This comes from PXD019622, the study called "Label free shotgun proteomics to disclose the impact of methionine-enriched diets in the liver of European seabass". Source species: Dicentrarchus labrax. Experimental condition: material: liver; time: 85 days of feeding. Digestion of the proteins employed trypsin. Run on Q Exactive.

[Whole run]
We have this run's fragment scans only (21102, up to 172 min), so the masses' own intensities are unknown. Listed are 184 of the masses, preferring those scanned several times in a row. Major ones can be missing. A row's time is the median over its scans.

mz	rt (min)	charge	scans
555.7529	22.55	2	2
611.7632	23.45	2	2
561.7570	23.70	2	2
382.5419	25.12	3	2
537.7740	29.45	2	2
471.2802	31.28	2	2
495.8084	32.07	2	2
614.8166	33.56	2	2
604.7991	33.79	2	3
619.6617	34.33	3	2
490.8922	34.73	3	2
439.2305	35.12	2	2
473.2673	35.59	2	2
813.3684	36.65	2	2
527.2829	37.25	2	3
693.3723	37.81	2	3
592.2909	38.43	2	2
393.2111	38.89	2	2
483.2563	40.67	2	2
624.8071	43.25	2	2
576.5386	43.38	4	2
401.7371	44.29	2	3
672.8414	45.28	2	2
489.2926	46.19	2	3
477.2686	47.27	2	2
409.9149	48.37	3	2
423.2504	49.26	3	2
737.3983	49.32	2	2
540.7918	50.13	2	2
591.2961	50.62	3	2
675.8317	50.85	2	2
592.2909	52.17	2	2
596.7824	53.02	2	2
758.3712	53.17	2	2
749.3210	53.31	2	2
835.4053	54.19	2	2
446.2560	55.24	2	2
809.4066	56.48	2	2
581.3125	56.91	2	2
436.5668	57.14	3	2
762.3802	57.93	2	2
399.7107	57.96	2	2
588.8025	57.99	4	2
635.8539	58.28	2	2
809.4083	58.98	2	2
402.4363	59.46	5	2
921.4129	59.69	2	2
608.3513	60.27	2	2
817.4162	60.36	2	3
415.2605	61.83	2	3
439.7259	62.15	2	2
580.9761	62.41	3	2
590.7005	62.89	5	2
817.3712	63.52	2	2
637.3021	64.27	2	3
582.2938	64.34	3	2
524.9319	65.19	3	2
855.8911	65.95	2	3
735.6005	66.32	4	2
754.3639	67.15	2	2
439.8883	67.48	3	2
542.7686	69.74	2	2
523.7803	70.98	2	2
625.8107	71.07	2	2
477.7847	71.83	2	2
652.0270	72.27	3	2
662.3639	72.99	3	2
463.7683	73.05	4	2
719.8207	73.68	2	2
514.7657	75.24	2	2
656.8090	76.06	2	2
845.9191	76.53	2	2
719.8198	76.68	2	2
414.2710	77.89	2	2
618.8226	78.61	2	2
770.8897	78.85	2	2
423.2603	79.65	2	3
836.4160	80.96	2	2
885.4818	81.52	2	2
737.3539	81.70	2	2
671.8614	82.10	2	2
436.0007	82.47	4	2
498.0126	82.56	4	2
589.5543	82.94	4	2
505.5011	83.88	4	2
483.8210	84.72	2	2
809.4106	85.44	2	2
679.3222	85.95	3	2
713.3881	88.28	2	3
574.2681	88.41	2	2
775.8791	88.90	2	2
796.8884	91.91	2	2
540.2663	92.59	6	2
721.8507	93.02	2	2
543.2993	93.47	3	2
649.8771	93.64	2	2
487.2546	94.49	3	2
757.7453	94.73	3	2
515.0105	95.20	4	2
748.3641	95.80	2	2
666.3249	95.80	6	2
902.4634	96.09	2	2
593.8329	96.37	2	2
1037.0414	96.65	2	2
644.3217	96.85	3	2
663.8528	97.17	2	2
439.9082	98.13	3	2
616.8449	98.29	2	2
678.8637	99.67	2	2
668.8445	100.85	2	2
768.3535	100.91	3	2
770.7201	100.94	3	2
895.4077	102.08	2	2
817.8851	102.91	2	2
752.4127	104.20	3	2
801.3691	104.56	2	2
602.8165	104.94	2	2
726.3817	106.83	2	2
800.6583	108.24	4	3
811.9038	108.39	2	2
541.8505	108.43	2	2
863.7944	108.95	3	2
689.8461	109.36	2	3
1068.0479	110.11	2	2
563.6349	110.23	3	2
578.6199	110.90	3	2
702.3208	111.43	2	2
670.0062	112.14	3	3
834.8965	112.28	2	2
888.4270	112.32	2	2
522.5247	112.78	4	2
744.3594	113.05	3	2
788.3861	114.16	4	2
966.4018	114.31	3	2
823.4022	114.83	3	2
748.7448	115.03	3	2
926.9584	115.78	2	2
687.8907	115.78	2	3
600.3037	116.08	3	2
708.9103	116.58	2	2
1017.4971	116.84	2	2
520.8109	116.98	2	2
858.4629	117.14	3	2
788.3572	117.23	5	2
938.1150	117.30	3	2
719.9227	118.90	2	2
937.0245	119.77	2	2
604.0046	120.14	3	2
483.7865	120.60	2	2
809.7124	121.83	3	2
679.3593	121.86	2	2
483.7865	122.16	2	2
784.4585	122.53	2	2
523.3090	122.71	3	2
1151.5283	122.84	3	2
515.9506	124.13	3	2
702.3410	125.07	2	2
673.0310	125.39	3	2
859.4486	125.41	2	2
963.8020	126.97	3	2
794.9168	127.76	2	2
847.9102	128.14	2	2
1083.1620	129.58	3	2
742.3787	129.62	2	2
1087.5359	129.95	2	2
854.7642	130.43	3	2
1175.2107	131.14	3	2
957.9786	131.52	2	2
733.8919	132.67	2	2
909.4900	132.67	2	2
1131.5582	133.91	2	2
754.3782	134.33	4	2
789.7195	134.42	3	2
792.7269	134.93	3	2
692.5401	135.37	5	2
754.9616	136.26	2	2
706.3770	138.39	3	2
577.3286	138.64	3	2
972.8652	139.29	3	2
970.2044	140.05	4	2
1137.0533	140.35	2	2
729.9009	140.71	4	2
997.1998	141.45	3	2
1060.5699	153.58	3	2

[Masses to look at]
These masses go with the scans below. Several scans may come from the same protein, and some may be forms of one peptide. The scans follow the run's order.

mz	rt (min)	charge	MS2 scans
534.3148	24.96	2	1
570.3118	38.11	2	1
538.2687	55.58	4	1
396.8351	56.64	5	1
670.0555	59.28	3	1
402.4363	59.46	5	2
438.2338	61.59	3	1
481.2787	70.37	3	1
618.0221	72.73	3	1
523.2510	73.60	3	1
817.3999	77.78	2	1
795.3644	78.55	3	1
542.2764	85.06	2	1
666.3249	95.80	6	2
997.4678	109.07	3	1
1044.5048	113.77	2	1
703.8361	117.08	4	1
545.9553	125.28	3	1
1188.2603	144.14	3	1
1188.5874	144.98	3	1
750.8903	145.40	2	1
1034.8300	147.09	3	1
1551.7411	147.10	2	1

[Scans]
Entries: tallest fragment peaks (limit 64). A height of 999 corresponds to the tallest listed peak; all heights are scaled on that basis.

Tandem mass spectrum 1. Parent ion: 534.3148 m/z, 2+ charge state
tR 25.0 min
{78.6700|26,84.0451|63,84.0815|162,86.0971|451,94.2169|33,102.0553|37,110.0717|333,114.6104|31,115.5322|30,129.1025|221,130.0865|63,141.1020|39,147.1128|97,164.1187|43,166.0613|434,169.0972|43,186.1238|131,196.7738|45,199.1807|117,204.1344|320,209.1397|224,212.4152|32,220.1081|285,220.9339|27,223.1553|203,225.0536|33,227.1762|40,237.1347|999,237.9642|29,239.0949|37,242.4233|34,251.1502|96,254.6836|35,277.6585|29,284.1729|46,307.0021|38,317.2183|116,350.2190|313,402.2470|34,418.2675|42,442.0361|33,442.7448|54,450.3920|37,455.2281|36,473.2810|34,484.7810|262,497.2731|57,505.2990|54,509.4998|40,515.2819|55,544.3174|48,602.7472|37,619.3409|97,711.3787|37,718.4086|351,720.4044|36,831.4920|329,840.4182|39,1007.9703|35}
Rank 1: VHIVNSTLGK
Match probability: 0.99
Assignments: y(1) = 147.1128, y(2) = 204.1344, y(3) = 317.2183, y(4) = 418.2675, y(5) = 505.2990, y(6) = 619.3409, y(7) = 718.4086, y(8) = 831.4920, y(9)++ = 484.7810, b(2) = 237.1347, b(3) = 350.2190, y(1)-H2O = 129.1025, y(1)-NH3 = 130.0865, y(2)-H2O = 186.1238, a(2) = 209.1397, int. HI-CO = 223.1553, int. HI = 251.1502, K-NH3 immonium = 84.0815, L/I immonium = 86.0971, H immonium = 110.0717

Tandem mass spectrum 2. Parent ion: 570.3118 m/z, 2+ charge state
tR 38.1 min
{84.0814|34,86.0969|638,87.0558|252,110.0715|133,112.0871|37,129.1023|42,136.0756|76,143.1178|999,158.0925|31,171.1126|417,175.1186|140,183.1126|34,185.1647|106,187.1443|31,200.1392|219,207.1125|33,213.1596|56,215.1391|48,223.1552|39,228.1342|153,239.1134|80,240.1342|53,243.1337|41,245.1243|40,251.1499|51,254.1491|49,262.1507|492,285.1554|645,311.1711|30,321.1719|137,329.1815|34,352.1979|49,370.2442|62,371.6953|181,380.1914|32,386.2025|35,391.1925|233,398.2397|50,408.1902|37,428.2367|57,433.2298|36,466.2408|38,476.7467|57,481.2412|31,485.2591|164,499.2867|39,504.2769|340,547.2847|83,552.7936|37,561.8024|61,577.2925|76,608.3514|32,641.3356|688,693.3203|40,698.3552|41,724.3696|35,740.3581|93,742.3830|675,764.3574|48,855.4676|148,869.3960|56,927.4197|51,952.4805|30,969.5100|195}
Rank 1: GINLTHIESR
Match probability: 0.99
Assignments: y(1) = 175.1186, y(2) = 262.1507, y(3) = 391.1925, y(4) = 504.2769, y(5) = 641.3356, y(5)++ = 321.1719, y(6) = 742.3830, y(6)++ = 371.6953, y(7) = 855.4676, y(7)++ = 428.2367, y(8) = 969.5100, y(8)++ = 485.2591, b(2) = 171.1126, b(3) = 285.1554, b(4) = 398.2397, b(5) = 499.2867, y(1)-NH3 = 158.0925, y(2)-NH3 = 245.1243, y(6)-H2O = 724.3696, y(8)-NH3 = 952.4805, y(8)-NH3++ = 476.7467, a(2) = 143.1178, a(4) = 370.2442, precursor-NH3++ = 561.8024, int. LT-CO = 187.1443, int. IN-CO = 200.1392, int. LT = 215.1391, int. HI-CO = 223.1552, int. IN = 228.1342, int. TH = 239.1134, int. IE = 243.1337, int. HI = 251.1499, int. NLT-H2O = 311.1711, int. NLT = 329.1815, int. LTH = 352.1979, int. HIE = 380.1914, int. NLTH = 466.2408, int. THIE = 481.2412, L/I immonium = 86.0969, N immonium = 87.0558, H immonium = 110.0715, R-NH3 immonium = 112.0871

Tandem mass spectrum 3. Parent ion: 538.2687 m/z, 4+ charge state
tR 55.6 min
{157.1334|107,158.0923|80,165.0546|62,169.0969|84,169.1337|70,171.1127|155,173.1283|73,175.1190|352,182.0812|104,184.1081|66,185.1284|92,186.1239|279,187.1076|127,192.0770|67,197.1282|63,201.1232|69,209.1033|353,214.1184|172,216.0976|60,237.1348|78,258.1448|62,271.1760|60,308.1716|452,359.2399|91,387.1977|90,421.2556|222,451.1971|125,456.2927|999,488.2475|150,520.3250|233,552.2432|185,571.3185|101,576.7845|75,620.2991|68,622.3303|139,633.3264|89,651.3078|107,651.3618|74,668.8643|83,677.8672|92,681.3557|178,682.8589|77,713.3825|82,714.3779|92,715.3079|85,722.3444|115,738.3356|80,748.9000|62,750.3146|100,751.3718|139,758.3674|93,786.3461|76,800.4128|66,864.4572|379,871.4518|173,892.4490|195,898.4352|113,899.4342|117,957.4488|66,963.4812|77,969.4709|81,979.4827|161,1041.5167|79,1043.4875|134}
Rank 1: VAGASEKDIVHSGLAYTM[+15.9949]ER
Match probability: 0.99
Assignments: y(1) = 175.1190, y(3) = 451.1971, y(4) = 552.2432, y(5) = 715.3079, y(6) = 786.3461, y(7) = 899.4342, y(9) = 1043.4875, b(2) = 171.1127, b(8) = 758.3674, b(9) = 871.4518, b(14)++ = 682.8589, y(1)-NH3 = 158.0923, y(3)-CH4SO = 387.1977, y(4)-CH4SO = 488.2475, y(5)-CH4SO = 651.3078, y(6)-CH4SO = 722.3444, y(8)-CH4SO = 892.4490, y(9)-CH4SO = 979.4827, int. GAS = 216.0976, int. SGL = 258.1448
Likely co-fragmented peptide: AHVIVMAATNRPNSIDPALR/4 at m/z 537.29, with b(2) = 209.1033, b(3) = 308.1716, y(3) = 359.2399, b(4) = 421.2556, y(4) = 456.2927, b(5) = 520.3250, y(5) = 571.3185, b(6) = 651.3618

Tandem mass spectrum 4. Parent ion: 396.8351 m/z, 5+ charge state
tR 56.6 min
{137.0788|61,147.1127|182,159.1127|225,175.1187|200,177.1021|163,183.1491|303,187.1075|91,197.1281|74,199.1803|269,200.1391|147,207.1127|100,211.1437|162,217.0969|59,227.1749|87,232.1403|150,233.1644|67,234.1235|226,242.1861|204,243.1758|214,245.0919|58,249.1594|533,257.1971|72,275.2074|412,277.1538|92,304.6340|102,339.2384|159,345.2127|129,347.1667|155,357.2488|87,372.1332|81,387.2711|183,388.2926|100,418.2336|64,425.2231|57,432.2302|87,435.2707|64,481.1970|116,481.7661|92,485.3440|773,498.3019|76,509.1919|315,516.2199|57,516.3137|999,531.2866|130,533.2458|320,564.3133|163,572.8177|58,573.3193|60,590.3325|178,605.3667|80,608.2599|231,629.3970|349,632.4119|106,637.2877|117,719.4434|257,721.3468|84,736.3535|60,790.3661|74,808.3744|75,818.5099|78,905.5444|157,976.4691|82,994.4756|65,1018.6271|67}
Rank 1: IIKPC[+57.0215]NHVLSVSFPIKK
Match probability: 0.99
Assignments: y(1) = 147.1127, y(2) = 275.2074, y(3) = 388.2926, y(4) = 485.3440, y(4)++ = 243.1758, y(5) = 632.4119, y(6) = 719.4434, y(7) = 818.5099, y(8) = 905.5444, y(9) = 1018.6271, b(2) = 227.1749, b(7)++ = 432.2302, b(8)++ = 481.7661, y(2)-H2O = 257.1971, b(10)-H2O++ = 572.8177, a(2) = 199.1803, int. IKP = 339.2384, int. PC[+57.0215]N = 372.1332, int. PC[+57.0215]NH = 509.1919, int. PC[+57.0215]NHV = 608.2599, int. PC[+57.0215]NHVL = 721.3468, b(10)-H2O++ isotope = 573.3193

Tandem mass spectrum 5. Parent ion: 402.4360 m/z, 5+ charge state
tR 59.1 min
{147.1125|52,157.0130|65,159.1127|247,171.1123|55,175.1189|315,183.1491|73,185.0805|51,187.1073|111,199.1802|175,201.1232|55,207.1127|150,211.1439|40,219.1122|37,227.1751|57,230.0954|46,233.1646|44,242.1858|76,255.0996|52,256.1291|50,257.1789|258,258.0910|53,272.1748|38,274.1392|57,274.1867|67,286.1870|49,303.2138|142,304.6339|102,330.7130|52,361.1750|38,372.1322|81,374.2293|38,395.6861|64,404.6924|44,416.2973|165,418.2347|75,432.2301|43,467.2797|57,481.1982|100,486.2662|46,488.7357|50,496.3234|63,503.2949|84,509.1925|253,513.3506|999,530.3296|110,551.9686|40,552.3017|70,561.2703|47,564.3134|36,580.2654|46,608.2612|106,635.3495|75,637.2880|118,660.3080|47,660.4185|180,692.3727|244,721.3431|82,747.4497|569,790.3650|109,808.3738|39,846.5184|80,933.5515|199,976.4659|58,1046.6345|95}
Rank 1: IIKPC[+57.0215]NHVLSVSFPIKR
Match probability: 0.99
Assignments: y(1) = 175.1189, y(2) = 303.2138, y(3) = 416.2973, y(4) = 513.3506, y(4)++ = 257.1789, y(5) = 660.4185, y(5)++ = 330.7130, y(6) = 747.4497, y(6)++ = 374.2293, y(7) = 846.5184, y(8) = 933.5515, y(8)++ = 467.2797, y(9) = 1046.6345, y(14)+++ = 551.9686, b(2) = 227.1751, b(7)++ = 432.2301, y(2)-NH3 = 286.1870, y(4)-NH3 = 496.3234, a(2) = 199.1802, int. SV-CO = 159.1127, int. PI-CO = 183.1491, int. SV = 187.1073, int. LS = 201.1232, int. PI = 211.1439, int. PC[+57.0215]-CO = 230.0954, int. IK = 242.1858, int. SVS-H2O = 256.1291, int. PC[+57.0215] = 258.0910, int. SVS = 274.1392, int. PC[+57.0215]N = 372.1322, int. PC[+57.0215]NH = 509.1925, int. PC[+57.0215]NHV = 608.2612, int. PC[+57.0215]NHVL = 721.3431, y(14)+++ isotope = 552.3017

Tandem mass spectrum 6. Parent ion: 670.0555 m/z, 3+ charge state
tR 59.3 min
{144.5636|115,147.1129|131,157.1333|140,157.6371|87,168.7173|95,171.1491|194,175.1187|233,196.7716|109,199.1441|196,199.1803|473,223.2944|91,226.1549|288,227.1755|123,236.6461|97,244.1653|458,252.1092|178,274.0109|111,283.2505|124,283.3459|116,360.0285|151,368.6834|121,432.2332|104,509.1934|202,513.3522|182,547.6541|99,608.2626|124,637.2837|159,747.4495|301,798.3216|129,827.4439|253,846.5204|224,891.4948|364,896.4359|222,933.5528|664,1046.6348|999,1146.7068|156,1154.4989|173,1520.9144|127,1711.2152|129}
Same neutral mass as scan 5, at another charge and at about the same time. Shared peaks include scan 5's b(2), b(7)++, y(1), y(4), y(6), y(7), y(8) and y(9).
Rank 1: IIKPC[+57.0215]NHVLSVSFPIKR
Match probability: 0.99
Assignments: y(1) = 175.1187, y(4) = 513.3522, y(6) = 747.4495, y(7) = 846.5204, y(8) = 933.5528, y(9) = 1046.6348, y(14)++ = 827.4439, y(15)++ = 891.4948, b(2) = 227.1755, b(7)++ = 432.2332, a(2) = 199.1803, int. KP = 226.1549, int. NH = 252.1092, int. PC[+57.0215]NH = 509.1934, int. PC[+57.0215]NHV = 608.2626

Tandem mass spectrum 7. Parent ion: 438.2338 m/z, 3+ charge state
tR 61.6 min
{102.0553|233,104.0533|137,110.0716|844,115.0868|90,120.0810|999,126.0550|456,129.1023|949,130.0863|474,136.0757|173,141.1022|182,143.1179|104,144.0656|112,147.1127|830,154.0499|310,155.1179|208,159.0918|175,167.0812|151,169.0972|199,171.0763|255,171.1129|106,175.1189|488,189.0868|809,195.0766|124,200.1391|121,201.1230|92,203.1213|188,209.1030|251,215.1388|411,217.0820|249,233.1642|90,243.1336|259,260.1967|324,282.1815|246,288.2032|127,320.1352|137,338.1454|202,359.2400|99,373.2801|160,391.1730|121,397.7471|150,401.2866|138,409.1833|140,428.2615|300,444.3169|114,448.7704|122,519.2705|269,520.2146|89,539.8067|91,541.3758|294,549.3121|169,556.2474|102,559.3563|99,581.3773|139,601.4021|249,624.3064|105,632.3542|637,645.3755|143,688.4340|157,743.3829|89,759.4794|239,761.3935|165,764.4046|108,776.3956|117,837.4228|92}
Rank 1: SEEAHAFPALLK
Match probability: 0.99
Assignments: y(1) = 147.1127, y(2) = 260.1967, y(3) = 373.2801, y(4) = 444.3169, y(5) = 541.3758, y(6) = 688.4340, y(7) = 759.4794, y(8)++ = 448.7704, b(2) = 217.0820, y(1)-H2O = 129.1023, y(1)-NH3 = 130.0863, y(10)-H2O++ = 539.8067, a(2) = 189.0868, int. PAL = 282.1815, int. EAH-H2O = 320.1352, int. EAH = 338.1454, int. EAHA = 409.1833, E immonium = 102.0553, H immonium = 110.0716, F immonium = 120.0810

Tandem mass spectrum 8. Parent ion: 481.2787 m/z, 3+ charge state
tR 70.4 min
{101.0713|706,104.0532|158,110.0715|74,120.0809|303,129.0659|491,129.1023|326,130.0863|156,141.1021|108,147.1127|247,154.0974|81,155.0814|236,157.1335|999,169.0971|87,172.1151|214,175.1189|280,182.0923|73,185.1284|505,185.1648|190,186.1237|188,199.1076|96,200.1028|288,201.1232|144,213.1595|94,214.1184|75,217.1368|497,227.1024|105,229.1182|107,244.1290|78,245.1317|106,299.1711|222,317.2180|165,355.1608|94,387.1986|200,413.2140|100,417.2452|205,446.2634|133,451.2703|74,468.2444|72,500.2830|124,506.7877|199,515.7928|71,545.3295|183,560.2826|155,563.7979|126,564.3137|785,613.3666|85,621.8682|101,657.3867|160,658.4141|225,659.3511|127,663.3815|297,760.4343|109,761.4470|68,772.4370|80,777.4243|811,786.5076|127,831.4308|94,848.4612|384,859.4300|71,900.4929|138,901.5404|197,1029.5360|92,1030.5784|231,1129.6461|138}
Rank 1: GAAIVEDKLVEGLK
Match probability: 0.99
Assignments: y(1) = 147.1127, y(3) = 317.2180, y(4) = 446.2634, y(5) = 545.3295, y(6) = 658.4141, y(7) = 786.5076, y(8) = 901.5404, y(8)++ = 451.2703, y(9) = 1030.5784, y(9)++ = 515.7928, y(10) = 1129.6461, y(11)++ = 621.8682, y(12)++ = 657.3867, b(2) = 129.0659, b(3) = 200.1028, y(1)-H2O = 129.1023, y(1)-NH3 = 130.0863, y(9)-H2O++ = 506.7877, b(3)-H2O = 182.0923, a(2) = 101.0713

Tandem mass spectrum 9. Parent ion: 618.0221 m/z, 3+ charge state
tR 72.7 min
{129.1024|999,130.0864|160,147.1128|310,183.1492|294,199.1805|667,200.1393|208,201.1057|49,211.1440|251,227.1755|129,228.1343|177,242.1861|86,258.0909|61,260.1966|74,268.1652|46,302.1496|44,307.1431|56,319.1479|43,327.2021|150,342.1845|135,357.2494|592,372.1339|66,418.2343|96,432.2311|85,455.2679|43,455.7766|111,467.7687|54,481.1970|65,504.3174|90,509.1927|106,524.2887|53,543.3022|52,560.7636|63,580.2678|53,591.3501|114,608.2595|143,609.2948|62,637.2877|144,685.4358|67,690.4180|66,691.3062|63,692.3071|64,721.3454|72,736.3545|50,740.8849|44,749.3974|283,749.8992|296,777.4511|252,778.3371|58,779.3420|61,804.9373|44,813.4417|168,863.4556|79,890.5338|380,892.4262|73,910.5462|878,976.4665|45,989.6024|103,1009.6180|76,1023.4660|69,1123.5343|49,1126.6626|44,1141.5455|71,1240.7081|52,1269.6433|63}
Compared with scan 4, this peptide measures about 128.09 Da lighter. Recurring here: scan 4's b(2), b(7)++ and y(1). Shifted by that mass: that scan's y(3) to 260.1966 (y(2) here), y(4) to 357.2494 (y(3) here), y(5) to 504.3174 (y(4) here), y(6) to 591.3501 (y(5) here), y(7) to 690.4180 (y(6) here).
Rank 1: IIKPC[+57.0215]NHVLSVSFPIK
Match probability: 0.99
Assignments: y(1) = 147.1128, y(2) = 260.1966, y(3) = 357.2494, y(4) = 504.3174, y(5) = 591.3501, y(6) = 690.4180, y(7) = 777.4511, y(8) = 890.5338, y(9) = 989.6024, y(10) = 1126.6626, y(11) = 1240.7081, y(13)++ = 749.3974, y(14)++ = 813.4417, b(2) = 227.1755, b(7) = 863.4556, b(7)++ = 432.2311, y(1)-H2O = 129.1024, y(1)-NH3 = 130.0864, y(2)-H2O = 242.1861, y(13)-NH3++ = 740.8849, y(14)-NH3++ = 804.9373, a(2) = 199.1805, int. PC[+57.0215]N = 372.1339, int. PC[+57.0215]NH = 509.1927, int. PC[+57.0215]NHV = 608.2595, int. PC[+57.0215]NHVL = 721.3454, y(13)++ isotope = 749.8992

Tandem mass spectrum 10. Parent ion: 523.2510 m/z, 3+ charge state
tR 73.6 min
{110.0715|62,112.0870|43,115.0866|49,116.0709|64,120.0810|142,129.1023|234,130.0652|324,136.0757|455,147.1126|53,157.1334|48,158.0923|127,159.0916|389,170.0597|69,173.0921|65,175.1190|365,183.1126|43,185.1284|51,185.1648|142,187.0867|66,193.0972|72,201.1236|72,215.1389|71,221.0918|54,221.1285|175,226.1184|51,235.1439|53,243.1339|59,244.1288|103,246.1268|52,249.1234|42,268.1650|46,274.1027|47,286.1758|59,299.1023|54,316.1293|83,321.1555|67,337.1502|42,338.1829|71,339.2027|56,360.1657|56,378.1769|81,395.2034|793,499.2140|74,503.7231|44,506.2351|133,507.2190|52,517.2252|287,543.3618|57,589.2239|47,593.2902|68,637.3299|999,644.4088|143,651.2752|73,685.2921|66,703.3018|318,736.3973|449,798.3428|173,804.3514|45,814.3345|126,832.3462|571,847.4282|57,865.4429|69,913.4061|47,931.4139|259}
Rank 1: KDSGEWEVIEGYR
Match probability: 0.99
Assignments: y(1) = 175.1190, y(2) = 338.1829, y(3) = 395.2034, y(5) = 637.3299, y(6) = 736.3973, y(7) = 865.4429, b(2) = 244.1288, b(5) = 517.2252, b(6) = 703.3018, b(7) = 832.3462, b(8) = 931.4139, y(1)-NH3 = 158.0923, y(2)-NH3 = 321.1555, y(3)-NH3 = 378.1769, y(4)-H2O = 506.2351, y(4)-NH3 = 507.2190, y(7)-H2O = 847.4282, b(2)-H2O = 226.1184, b(5)-H2O = 499.2140, b(6)-H2O = 685.2921, b(7)-H2O = 814.3345, b(8)-H2O = 913.4061, a(7) = 804.3514, int. GY-CO = 193.0972, int. IE-CO = 215.1389, int. GY = 221.0918, int. IE = 243.1339, int. SGE = 274.1027, int. EW = 316.1293, R-NH3 immonium = 112.0870, Y immonium = 136.0757, W immonium = 159.0916

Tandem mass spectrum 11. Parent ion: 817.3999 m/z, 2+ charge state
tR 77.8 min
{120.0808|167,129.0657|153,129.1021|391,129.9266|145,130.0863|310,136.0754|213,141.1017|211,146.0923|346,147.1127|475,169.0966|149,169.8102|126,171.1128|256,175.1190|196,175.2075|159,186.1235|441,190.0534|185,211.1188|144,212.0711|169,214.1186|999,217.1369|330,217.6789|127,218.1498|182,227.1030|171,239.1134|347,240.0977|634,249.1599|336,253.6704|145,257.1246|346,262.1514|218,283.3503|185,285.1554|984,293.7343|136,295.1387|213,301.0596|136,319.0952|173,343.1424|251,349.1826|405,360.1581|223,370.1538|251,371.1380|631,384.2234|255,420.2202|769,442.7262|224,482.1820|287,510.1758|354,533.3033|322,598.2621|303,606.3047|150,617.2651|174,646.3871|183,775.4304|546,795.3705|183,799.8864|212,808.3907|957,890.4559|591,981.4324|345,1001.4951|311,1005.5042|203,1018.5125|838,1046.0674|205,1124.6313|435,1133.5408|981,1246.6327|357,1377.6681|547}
Rank 1: QQMLDQDELLASSR
Match probability: 0.99
Assignments: y(1) = 175.1190, y(2) = 262.1514, y(3) = 349.1826, y(4) = 420.2202, y(5) = 533.3033, y(6) = 646.3871, y(7) = 775.4304, y(8) = 890.4559, y(9) = 1018.5125, y(10) = 1133.5408, y(11) = 1246.6327, y(12) = 1377.6681, b(2) = 257.1246, y(9)-NH3 = 1001.4951, b(2)-H2O = 239.1134, b(2)-NH3 = 240.0977, b(3)-H2O = 370.1538, b(3)-NH3 = 371.1380, b(5)-H2O = 598.2621, precursor-H2O++ = 808.3907, int. MLD = 360.1581

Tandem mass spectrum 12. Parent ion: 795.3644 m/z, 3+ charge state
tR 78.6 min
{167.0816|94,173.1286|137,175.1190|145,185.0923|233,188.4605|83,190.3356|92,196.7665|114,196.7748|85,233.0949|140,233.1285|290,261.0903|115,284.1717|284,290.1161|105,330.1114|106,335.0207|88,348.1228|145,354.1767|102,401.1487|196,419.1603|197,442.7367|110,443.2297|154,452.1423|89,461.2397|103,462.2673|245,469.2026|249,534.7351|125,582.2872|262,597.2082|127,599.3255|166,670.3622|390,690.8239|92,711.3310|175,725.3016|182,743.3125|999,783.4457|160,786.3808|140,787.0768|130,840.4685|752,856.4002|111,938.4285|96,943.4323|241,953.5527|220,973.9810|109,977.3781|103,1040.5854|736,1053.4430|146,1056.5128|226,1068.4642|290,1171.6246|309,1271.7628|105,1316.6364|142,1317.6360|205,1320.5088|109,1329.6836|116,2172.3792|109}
Rank 1: DPQQIEDNQPYLSIPC[+57.0215]SDHK
Match probability: 0.90
Assignments: y(2) = 284.1717, y(6) = 743.3125, y(7) = 856.4002, y(8) = 943.4323, y(9) = 1056.5128, y(11) = 1316.6364, b(4) = 469.2026, b(5) = 582.2872, b(6) = 711.3310, b(9) = 1068.4642, y(6)-H2O = 725.3016, a(2) = 185.0923, int. PQQ = 354.1767, int. PYLS = 461.2397, int. PC[+57.0215]SDH = 597.2082, y(11) isotope = 1317.6360
Likely co-fragmented peptide: EMSAMSLGLAHSLSR/2 at m/z 795.39, with y(1) = 175.1190, b(2) = 261.0903, b(3) = 348.1228, b(4) = 419.1603, y(4) = 462.2673, y(5) = 599.3255, y(6) = 670.3622, y(7) = 783.4457, y(8) = 840.4685, y(9) = 953.5527, y(10) = 1040.5854, y(11) = 1171.6246

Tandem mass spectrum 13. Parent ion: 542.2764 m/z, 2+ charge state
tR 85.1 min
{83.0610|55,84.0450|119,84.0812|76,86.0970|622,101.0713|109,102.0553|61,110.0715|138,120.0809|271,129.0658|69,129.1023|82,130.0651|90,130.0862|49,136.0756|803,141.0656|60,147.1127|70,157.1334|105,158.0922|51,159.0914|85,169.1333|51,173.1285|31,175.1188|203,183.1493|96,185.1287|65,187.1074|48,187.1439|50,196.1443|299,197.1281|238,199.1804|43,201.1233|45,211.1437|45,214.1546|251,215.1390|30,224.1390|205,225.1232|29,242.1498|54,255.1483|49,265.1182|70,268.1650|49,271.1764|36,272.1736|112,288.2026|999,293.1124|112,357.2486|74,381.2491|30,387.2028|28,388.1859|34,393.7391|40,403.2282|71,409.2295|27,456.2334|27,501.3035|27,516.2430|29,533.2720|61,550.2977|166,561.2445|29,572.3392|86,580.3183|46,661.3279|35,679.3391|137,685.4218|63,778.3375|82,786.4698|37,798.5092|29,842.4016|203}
Rank 1: QLYEFDIR
Match probability: 0.99
Assignments: y(1) = 175.1188, y(2) = 288.2026, y(3) = 403.2282, y(4) = 550.2977, y(5) = 679.3391, y(6) = 842.4016, b(2) = 242.1498, y(1)-NH3 = 158.0922, y(2)-NH3 = 271.1764, y(5)-H2O = 661.3279, b(2)-H2O = 224.1390, b(2)-NH3 = 225.1232, b(3)-H2O = 387.2028, b(3)-NH3 = 388.1859, b(4)-H2O = 516.2430, b(6)-H2O = 778.3375, a(1) = 101.0713, a(2) = 214.1546, precursor-H2O++ = 533.2720, int. YE-CO = 265.1182, int. YE = 293.1124, E-H2O immonium = 84.0450, L/I immonium = 86.0970, E immonium = 102.0553, F immonium = 120.0809, Y immonium = 136.0756
Likely co-fragmented peptide: ALTLIAGSPLK/2 at m/z 542.34, with y(1) = 147.1127, b(2) = 185.1287, y(3) = 357.2486, y(5) = 501.3035, y(6) = 572.3392, y(7) = 685.4218, y(8) = 798.5092

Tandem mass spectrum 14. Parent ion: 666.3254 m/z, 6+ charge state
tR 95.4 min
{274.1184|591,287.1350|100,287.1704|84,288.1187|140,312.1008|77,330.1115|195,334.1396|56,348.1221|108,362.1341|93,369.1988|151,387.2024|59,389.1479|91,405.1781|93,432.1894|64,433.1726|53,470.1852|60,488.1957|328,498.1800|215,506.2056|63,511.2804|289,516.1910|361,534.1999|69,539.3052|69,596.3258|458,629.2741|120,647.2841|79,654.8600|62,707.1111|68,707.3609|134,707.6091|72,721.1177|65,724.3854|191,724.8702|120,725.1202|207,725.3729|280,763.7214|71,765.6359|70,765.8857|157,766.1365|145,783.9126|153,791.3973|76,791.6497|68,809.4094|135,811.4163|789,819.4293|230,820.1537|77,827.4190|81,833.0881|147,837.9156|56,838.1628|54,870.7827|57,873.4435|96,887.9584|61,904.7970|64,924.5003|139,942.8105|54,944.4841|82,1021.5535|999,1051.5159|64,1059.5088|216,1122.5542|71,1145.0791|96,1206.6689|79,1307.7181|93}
Rank 1: EMSWIADTYANTIAHTDINAHAC[+57.0215]VTGKPISQGGIHGR
Match probability: 0.99
Assignments: y(3) = 369.1988, y(5) = 539.3052, y(6) = 596.3258, y(7) = 724.3854, y(8) = 811.4163, y(9) = 924.5003, y(10) = 1021.5535, y(10)++ = 511.2804, y(12) = 1206.6689, y(13) = 1307.7181, y(15)++ = 783.9126, y(16)++ = 819.4293, y(17)++ = 887.9584, y(22)++ = 1145.0791, y(22)+++ = 763.7214, y(23)+++ = 809.4094, y(24)+++ = 833.0881, y(25)+++ = 870.7827, b(3) = 348.1221, b(4) = 534.1999, b(5) = 647.2841, y(7)-NH3 = 707.3609, b(3)-H2O = 330.1115, b(4)-H2O = 516.1910, b(5)-H2O = 629.2741, a(4) = 506.2056, int. SW = 274.1184, int. ANT = 287.1350, int. TGK = 287.1704, int. ADT = 288.1187, int. SWI = 387.2024, int. AC[+57.0215]VT = 432.1894

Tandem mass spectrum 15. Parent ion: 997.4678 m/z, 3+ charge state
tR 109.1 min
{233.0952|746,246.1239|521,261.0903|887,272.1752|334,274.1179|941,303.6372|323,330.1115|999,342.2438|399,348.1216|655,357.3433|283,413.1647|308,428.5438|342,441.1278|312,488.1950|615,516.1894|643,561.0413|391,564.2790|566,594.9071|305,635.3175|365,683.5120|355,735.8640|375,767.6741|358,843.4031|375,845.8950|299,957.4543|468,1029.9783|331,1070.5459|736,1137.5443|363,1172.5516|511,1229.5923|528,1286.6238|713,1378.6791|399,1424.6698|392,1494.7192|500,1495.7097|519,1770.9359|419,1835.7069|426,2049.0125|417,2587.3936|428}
Rank 1: EMSWIADTYANTIAHTDINAHAC[+57.0215]VTGK
Match probability: 0.90
Assignments: y(5) = 564.2790, y(6) = 635.3175, y(8) = 843.4031, y(9) = 957.4543, y(10) = 1070.5459, y(12) = 1286.6238, y(14) = 1494.7192, y(22)++ = 1172.5516, b(2) = 261.0903, b(3) = 348.1216, b(3)-H2O = 330.1115, b(4)-H2O = 516.1894, a(2) = 233.0952, int. SW-CO = 246.1239, int. SW = 274.1179, y(14) isotope = 1495.7097

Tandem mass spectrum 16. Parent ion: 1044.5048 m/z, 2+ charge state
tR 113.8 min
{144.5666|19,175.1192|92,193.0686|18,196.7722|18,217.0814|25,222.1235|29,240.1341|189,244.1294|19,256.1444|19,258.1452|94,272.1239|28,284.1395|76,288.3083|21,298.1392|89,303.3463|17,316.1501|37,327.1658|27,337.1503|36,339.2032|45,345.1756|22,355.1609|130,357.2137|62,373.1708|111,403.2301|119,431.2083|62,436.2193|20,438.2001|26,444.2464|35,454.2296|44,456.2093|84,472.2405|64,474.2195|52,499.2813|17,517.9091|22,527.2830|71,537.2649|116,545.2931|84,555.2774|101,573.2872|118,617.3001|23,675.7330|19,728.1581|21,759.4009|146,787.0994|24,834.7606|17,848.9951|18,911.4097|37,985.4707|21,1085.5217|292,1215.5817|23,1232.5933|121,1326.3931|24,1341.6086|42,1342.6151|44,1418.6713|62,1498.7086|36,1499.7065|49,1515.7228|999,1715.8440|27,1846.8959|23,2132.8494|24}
Rank 1: EKDTVPWFPNDIQDLDR
Match probability: 0.99
Assignments: y(1) = 175.1192, y(3) = 403.2301, y(6) = 759.4009, y(9) = 1085.5217, y(10) = 1232.5933, y(11) = 1418.6713, y(12) = 1515.7228, y(14) = 1715.8440, b(2) = 258.1452, b(3) = 373.1708, b(4) = 474.2195, b(5) = 573.2872, y(12)-NH3 = 1498.7086, b(2)-H2O = 240.1341, b(3)-H2O = 355.1609, b(4)-H2O = 456.2093, b(5)-H2O = 555.2774, b(8)-H2O = 985.4707, a(3) = 345.1756, a(5) = 545.2931, int. DT = 217.0814, int. KD = 244.1294, int. PW-CO = 256.1444, int. PW = 284.1395, int. DTV-H2O = 298.1392, int. DTV = 316.1501, int. PWF = 431.2083, int. KDTV = 444.2464, y(12)-NH3 isotope = 1499.7065

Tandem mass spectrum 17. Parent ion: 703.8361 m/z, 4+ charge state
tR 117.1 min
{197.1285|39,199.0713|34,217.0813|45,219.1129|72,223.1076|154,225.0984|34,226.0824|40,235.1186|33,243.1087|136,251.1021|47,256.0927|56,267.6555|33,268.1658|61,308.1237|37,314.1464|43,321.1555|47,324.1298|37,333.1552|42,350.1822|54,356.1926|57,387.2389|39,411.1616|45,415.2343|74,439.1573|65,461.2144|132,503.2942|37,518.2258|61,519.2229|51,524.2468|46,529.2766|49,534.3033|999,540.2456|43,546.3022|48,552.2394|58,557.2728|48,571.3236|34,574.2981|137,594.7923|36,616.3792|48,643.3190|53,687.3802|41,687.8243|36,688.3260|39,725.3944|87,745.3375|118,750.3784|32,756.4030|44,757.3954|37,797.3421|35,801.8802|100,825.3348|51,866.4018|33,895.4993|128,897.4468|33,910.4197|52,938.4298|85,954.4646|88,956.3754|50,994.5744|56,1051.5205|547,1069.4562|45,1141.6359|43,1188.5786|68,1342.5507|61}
Rank 1: FANQILSYGSELDADHPGFTDPVYR
Match probability: 0.99
Assignments: y(4) = 534.3033, y(4)++ = 267.6555, y(6) = 750.3784, y(7) = 897.4468, y(8) = 954.4646, y(9) = 1051.5205, y(10) = 1188.5786, y(10)++ = 594.7923, y(12)++ = 687.8243, y(13)++ = 745.3375, y(14)++ = 801.8802, y(15)++ = 866.4018, y(17)++ = 938.4298, b(2) = 219.1129, b(3) = 333.1552, b(4) = 461.2144, b(5) = 574.2981, b(6) = 687.3802, y(2)-NH3 = 321.1555, b(5)-NH3 = 557.2728, b(7)-H2O = 756.4030, a(5) = 546.3022, int. PV = 197.1285, int. SE-H2O = 199.0713, int. SE = 217.0813, int. SY-CO = 223.1076, int. HP = 235.1186, int. NQ = 243.1087, int. SY = 251.1021, int. SYG = 308.1237, int. ANQ = 314.1464, int. ADH = 324.1298, int. NQI = 356.1926, int. DADH = 439.1573, int. PGFTD = 518.2258, y(12)++ isotope = 688.3260

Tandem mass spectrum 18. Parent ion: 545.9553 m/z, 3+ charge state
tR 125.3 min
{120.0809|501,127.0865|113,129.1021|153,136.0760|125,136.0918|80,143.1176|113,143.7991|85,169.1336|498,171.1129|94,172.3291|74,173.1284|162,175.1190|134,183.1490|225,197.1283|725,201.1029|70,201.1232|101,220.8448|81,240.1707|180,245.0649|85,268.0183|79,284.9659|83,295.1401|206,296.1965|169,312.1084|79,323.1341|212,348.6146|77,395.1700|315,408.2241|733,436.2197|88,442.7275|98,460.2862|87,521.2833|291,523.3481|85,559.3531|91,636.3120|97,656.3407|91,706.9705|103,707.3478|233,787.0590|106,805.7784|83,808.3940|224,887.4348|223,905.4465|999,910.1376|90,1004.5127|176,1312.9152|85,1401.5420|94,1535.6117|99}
Rank 1: [-17.0265]-QGGPIPVVPTADFQAR
Match probability: 0.99
Assignments: y(1) = 175.1190, y(4) = 521.2833, y(5) = 636.3120, y(6) = 707.3478, y(7) = 808.3940, y(8) = 905.4465, y(9) = 1004.5127, b(4) = 323.1341, b(5) = 436.2197, y(8)-H2O = 887.4348, a(4) = 295.1401, a(5) = 408.2241, int. PVV = 296.1965, F immonium = 120.0809

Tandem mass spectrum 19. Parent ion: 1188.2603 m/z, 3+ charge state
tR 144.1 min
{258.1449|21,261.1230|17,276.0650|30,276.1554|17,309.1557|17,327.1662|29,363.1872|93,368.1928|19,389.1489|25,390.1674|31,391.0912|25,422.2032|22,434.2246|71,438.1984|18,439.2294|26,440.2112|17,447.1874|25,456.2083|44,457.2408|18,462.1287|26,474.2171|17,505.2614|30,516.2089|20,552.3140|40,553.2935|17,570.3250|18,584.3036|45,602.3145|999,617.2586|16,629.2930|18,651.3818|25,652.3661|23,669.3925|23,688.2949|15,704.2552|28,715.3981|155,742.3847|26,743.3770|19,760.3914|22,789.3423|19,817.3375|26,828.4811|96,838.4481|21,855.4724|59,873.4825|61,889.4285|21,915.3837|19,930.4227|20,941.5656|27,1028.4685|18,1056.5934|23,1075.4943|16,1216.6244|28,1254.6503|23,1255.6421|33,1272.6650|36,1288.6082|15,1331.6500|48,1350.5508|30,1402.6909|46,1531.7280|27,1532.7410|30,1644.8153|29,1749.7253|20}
Rank 1: LANGTIVGFPNSTPYEGSILEADC[+57.0215]DILIPAASEK
Match probability: 0.99
Assignments: y(2) = 276.1554, y(3) = 363.1872, y(4) = 434.2246, y(5) = 505.2614, y(6) = 602.3145, y(7) = 715.3981, y(8) = 828.4811, y(9) = 941.5656, y(10) = 1056.5934, y(11) = 1216.6244, y(12) = 1331.6500, y(13) = 1402.6909, y(14) = 1531.7280, y(15) = 1644.8153, b(5) = 457.2408, b(6) = 570.3250, b(7) = 669.3925, b(9) = 873.4825, b(13) = 1272.6650, y(2)-H2O = 258.1449, y(6)-H2O = 584.3036, y(24)-NH3++ = 1288.6082, b(5)-H2O = 439.2294, b(5)-NH3 = 440.2112, b(6)-H2O = 552.3140, b(6)-NH3 = 553.2935, b(7)-H2O = 651.3818, b(7)-NH3 = 652.3661, b(9)-H2O = 855.4724, b(13)-H2O = 1254.6503, b(13)-NH3 = 1255.6421, int. PY = 261.1230, int. DC[+57.0215] = 276.0650, int. PAAS = 327.1662, int. C[+57.0215]DI = 389.1489, int. PYE = 390.1674, int. DC[+57.0215]D = 391.0912, int. PYEG = 447.1874, int. PAASE = 456.2083, int. ADC[+57.0215]D = 462.1287, y(14) isotope = 1532.7410

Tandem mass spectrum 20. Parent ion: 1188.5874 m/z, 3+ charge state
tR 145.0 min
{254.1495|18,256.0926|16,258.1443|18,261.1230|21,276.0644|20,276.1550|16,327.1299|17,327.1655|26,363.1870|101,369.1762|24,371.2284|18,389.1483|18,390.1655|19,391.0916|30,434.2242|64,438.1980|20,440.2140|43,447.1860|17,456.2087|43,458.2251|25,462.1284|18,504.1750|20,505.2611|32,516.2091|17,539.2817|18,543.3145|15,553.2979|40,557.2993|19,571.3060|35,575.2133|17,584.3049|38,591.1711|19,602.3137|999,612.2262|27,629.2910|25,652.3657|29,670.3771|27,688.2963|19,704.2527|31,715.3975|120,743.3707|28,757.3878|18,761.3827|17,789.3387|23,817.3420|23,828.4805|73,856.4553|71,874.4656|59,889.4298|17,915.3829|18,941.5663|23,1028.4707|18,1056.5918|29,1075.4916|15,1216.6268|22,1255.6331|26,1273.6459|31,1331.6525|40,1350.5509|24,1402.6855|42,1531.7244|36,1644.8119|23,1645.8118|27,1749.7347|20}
Against scan 19, this peptide measures about 0.98 Da heavier. Shared peaks include scan 19's y(8), y(9), y(10), y(11), y(12), y(13), y(14) and y(15). Moved by the same mass: scan 19's b(5) to 458.2251, b(6) to 571.3060, b(7) to 670.3771, b(9) to 874.4656, b(13) to 1273.6459.
Rank 1: LAN[+0.9840]GTIVGFPNSTPYEGSILEADC[+57.0215]DILIPAASEK
Match probability: 0.90
Assignments: y(2) = 276.1550, y(3) = 363.1870, y(4) = 434.2242, y(5) = 505.2611, y(6) = 602.3137, y(7) = 715.3975, y(8) = 828.4805, y(9) = 941.5663, y(10) = 1056.5918, y(11) = 1216.6268, y(12) = 1331.6525, y(13) = 1402.6855, y(14) = 1531.7244, y(15) = 1644.8119, b(5) = 458.2251, b(6) = 571.3060, b(7) = 670.3771, b(9) = 874.4656, b(13) = 1273.6459, y(2)-H2O = 258.1443, y(6)-H2O = 584.3049, b(5)-H2O = 440.2140, b(6)-H2O = 553.2979, b(7)-H2O = 652.3657, b(9)-H2O = 856.4553, b(13)-H2O = 1255.6331, a(6) = 543.3145, int. PY = 261.1230, int. DC[+57.0215] = 276.0644, int. PAAS = 327.1655, int. GTIV = 371.2284, int. C[+57.0215]DI = 389.1483, int. PYE = 390.1655, int. DC[+57.0215]D = 391.0916, int. PYEG = 447.1860, int. PAASE = 456.2087, int. ADC[+57.0215]D = 462.1284, int. DC[+57.0215]DI = 504.1750, y(15) isotope = 1645.8118

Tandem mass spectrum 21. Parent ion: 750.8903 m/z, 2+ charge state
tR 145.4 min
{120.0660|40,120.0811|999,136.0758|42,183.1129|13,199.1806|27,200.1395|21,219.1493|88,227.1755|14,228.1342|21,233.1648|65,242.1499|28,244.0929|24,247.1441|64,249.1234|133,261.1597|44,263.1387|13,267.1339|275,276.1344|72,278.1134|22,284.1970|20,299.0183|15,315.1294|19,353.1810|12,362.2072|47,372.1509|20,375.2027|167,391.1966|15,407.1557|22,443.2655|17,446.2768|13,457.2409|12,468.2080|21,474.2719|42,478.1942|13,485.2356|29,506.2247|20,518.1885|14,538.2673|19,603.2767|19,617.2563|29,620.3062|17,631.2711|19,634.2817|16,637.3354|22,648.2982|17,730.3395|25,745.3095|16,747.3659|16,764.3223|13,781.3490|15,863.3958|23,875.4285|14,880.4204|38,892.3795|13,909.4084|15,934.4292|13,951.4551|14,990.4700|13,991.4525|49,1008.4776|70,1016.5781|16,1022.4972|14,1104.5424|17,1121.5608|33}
Rank 1: VFQVYNEAGLIFT
Match probability: 0.99
Assignments: y(1) = 120.0660, y(2) = 267.1339, b(2) = 247.1441, b(3) = 375.2027, b(4) = 474.2719, b(5) = 637.3354, b(7) = 880.4204, b(8) = 951.4551, b(9) = 1008.4776, b(10) = 1121.5608, y(2)-H2O = 249.1234, y(3)-H2O = 362.2072, b(4)-NH3 = 457.2409, b(5)-NH3 = 620.3062, b(7)-NH3 = 863.3958, b(8)-NH3 = 934.4292, b(9)-H2O = 990.4700, b(9)-NH3 = 991.4525, b(10)-NH3 = 1104.5424, a(2) = 219.1493, a(4) = 446.2768, int. LI-CO = 199.1806, int. QV-CO = 200.1395, int. LI = 227.1755, int. QV = 228.1342, int. IF-CO = 233.1648, int. AGL = 242.1499, int. NE = 244.0929, int. IF = 261.1597, int. VY = 263.1387, int. FQ = 276.1344, int. YN = 278.1134, int. GLI = 284.1970, int. NEA = 315.1294, int. NEAG = 372.1509, int. QVY = 391.1966, int. YNE = 407.1557, int. YNEA = 478.1942, int. VYNE = 506.2247, int. FQVY = 538.2673, F immonium = 120.0811, Y immonium = 136.0758

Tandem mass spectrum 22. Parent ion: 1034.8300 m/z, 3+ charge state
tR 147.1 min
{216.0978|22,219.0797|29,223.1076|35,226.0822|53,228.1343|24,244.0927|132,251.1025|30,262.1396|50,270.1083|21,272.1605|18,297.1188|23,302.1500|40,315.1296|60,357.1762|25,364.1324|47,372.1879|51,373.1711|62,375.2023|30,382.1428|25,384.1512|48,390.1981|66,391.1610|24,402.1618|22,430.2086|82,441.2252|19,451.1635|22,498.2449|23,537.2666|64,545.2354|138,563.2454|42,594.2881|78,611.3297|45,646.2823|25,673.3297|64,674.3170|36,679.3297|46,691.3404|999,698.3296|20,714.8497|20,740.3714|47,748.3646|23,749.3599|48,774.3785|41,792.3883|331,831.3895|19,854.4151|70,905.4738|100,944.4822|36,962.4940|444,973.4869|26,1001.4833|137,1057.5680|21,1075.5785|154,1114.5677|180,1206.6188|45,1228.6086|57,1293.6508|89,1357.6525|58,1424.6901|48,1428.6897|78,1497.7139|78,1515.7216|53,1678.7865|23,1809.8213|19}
Rank 1: GVFHGIENFINEASYMSMLGLTPGFQDK
Match probability: 0.99
Assignments: y(2) = 262.1396, y(3) = 390.1981, y(4) = 537.2666, y(5) = 594.2881, y(6) = 691.3404, y(7) = 792.3883, y(8) = 905.4738, y(9) = 962.4940, y(10) = 1075.5785, y(11) = 1206.6188, y(12) = 1293.6508, y(13) = 1424.6901, b(4) = 441.2252, b(5) = 498.2449, b(6) = 611.3297, b(7) = 740.3714, b(8) = 854.4151, b(9) = 1001.4833, b(10) = 1114.5677, b(11) = 1228.6086, b(12) = 1357.6525, b(12)++ = 679.3297, b(13) = 1428.6897, b(13)++ = 714.8497, b(14) = 1515.7216, b(15) = 1678.7865, b(16) = 1809.8213, y(3)-H2O = 372.1879, y(3)-NH3 = 373.1711, y(6)-H2O = 673.3297, y(6)-NH3 = 674.3170, y(7)-H2O = 774.3785, y(9)-H2O = 944.4822, y(10)-H2O = 1057.5680, b(14)-H2O = 1497.7139, b(14)-H2O++ = 749.3599, b(15)-NH3++ = 831.3895, a(9) = 973.4869, int. EN-CO = 216.0978, int. MS = 219.0797, int. SY-CO = 223.1076, int. EN-H2O = 226.0822, int. IN = 228.1343, int. EN = 244.0927, int. SY = 251.1025, int. GLT = 272.1605, int. NEA-H2O = 297.1188, int. PGF = 302.1500, int. NEA = 315.1296, int. IEN = 357.1762, int. SYM-H2O = 364.1324, int. NFI = 375.2023, int. SYM = 382.1428, int. ENF = 391.1610, int. NEAS = 402.1618, int. PGFQ = 430.2086, int. PGFQD = 545.2354

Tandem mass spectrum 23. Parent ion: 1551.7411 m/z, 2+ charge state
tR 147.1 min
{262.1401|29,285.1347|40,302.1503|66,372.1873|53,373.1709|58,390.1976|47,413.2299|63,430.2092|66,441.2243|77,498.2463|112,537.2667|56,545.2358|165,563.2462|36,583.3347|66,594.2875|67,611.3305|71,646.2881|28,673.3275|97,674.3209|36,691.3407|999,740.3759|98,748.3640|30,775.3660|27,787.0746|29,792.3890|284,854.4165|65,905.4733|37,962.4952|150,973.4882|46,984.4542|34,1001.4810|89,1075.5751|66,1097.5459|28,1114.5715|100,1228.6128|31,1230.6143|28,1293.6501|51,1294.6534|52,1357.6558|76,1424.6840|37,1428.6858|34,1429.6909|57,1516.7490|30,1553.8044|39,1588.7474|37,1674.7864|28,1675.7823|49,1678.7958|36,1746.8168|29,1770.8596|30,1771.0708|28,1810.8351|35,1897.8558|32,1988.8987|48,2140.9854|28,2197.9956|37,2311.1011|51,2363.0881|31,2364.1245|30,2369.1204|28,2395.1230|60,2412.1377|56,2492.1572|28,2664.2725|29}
The same neutral mass as scan 22, at another charge and at about the same time. The peaks in common include scan 22's y(5), y(6), y(7), y(8), y(9), y(10), y(12) and y(13).
Rank 1: GVFHGIENFINEASYMSMLGLTPGFQDK
Match probability: 0.99
Assignments: y(2) = 262.1401, y(3) = 390.1976, y(4) = 537.2667, y(5) = 594.2875, y(6) = 691.3407, y(7) = 792.3890, y(8) = 905.4733, y(9) = 962.4952, y(10) = 1075.5751, y(12) = 1293.6501, y(13) = 1424.6840, y(15) = 1674.7864, y(18) = 1988.8987, y(21) = 2363.0881, y(22) = 2492.1572, b(4) = 441.2243, b(5) = 498.2463, b(6) = 611.3305, b(7) = 740.3759, b(8) = 854.4165, b(9) = 1001.4810, b(10) = 1114.5715, b(11) = 1228.6128, b(12) = 1357.6558, b(13) = 1428.6858, b(15) = 1678.7958, b(19) = 2140.9854, b(20) = 2197.9956, b(21) = 2311.1011, b(22) = 2412.1377, y(3)-H2O = 372.1873, y(3)-NH3 = 373.1709, y(6)-H2O = 673.3275, y(6)-NH3 = 674.3209, y(7)-NH3 = 775.3660, b(9)-NH3 = 984.4542, b(10)-NH3 = 1097.5459, b(22)-NH3 = 2395.1230, a(4) = 413.2299, a(6) = 583.3347, a(9) = 973.4882, int. FH = 285.1347, int. PGF = 302.1503, int. PGFQ = 430.2092, int. PGFQD = 545.2358, y(12) isotope = 1294.6534, b(13) isotope = 1429.6909, y(15) isotope = 1675.7823

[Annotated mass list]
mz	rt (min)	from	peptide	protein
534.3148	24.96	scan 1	VHIVNSTLGK	gcat
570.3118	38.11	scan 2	GINLTHIESR	pah
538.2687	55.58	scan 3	VAGASEKDIVHSGLAYTM[+15.9949]ER	glud1b
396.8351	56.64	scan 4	IIKPC[+57.0215]NHVLSVSFPIKK	a variant or close relative of glud1b
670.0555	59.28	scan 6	IIKPC[+57.0215]NHVLSVSFPIKR	glud1b
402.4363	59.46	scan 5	IIKPC[+57.0215]NHVLSVSFPIKR	glud1b
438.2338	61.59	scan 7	SEEAHAFPALLK	gnsa
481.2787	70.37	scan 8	GAAIVEDKLVEGLK	a variant or close relative of glud1b
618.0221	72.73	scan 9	IIKPC[+57.0215]NHVLSVSFPIK	glud1b
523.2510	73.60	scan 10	KDSGEWEVIEGYR	a variant or close relative of glud1b
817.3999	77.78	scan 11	QQMLDQDELLASSR	Kinesin-like protein (A0A8C4HBH8)
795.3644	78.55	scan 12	DPQQIEDNQPYLSIPC[+57.0215]SDHK	Serine-threonine kinase receptor-associated protein (A0A8C4NTU9)
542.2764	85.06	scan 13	QLYEFDIR	gnsa
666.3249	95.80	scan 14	EMSWIADTYANTIAHTDINAHAC[+57.0215]VTGKPISQGGIHGR	glud1b
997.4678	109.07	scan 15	EMSWIADTYANTIAHTDINAHAC[+57.0215]VTGK	glud1b
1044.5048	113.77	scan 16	EKDTVPWFPNDIQDLDR	pah
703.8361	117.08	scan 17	FANQILSYGSELDADHPGFTDPVYR	pah
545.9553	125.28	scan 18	[-17.0265]-QGGPIPVVPTADFQAR	glud1b
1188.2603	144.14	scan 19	LANGTIVGFPNSTPYEGSILEADC[+57.0215]DILIPAASEK	a variant or close relative of glud1b
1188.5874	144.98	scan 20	LAN[+0.9840]GTIVGFPNSTPYEGSILEADC[+57.0215]DILIPAASEK	a variant or close relative of glud1b
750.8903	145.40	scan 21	VFQVYNEAGLIFT	a variant or close relative of glud1b
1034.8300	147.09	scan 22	GVFHGIENFINEASYMSMLGLTPGFQDK	glud1b
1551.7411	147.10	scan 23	GVFHGIENFINEASYMSMLGLTPGFQDK	glud1b

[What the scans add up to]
- Scans 2, 16 and 17: 3 peptides of Phenylalanine-4-hydroxylase (pah, A0A8C4NXA4). These scans cover residues 67-76 and 122-163 of its 460 residues.
- Scans 3, 4, 5, 6, 8, 9, 10, 14, 15, 18, 19, 20, 21, 22 and 23: 12 peptides of glutamate dehydrogenase [NAD(P)(+)] (glud1b, A0A8C4IDJ8) or of its close relatives.
- Scans 7 and 13: 2 peptides of N-acetylglucosamine-6-sulfatase (gnsa, A0A8C4E6C0). These scans cover residues 116-127 and 332-339 of its 542 residues.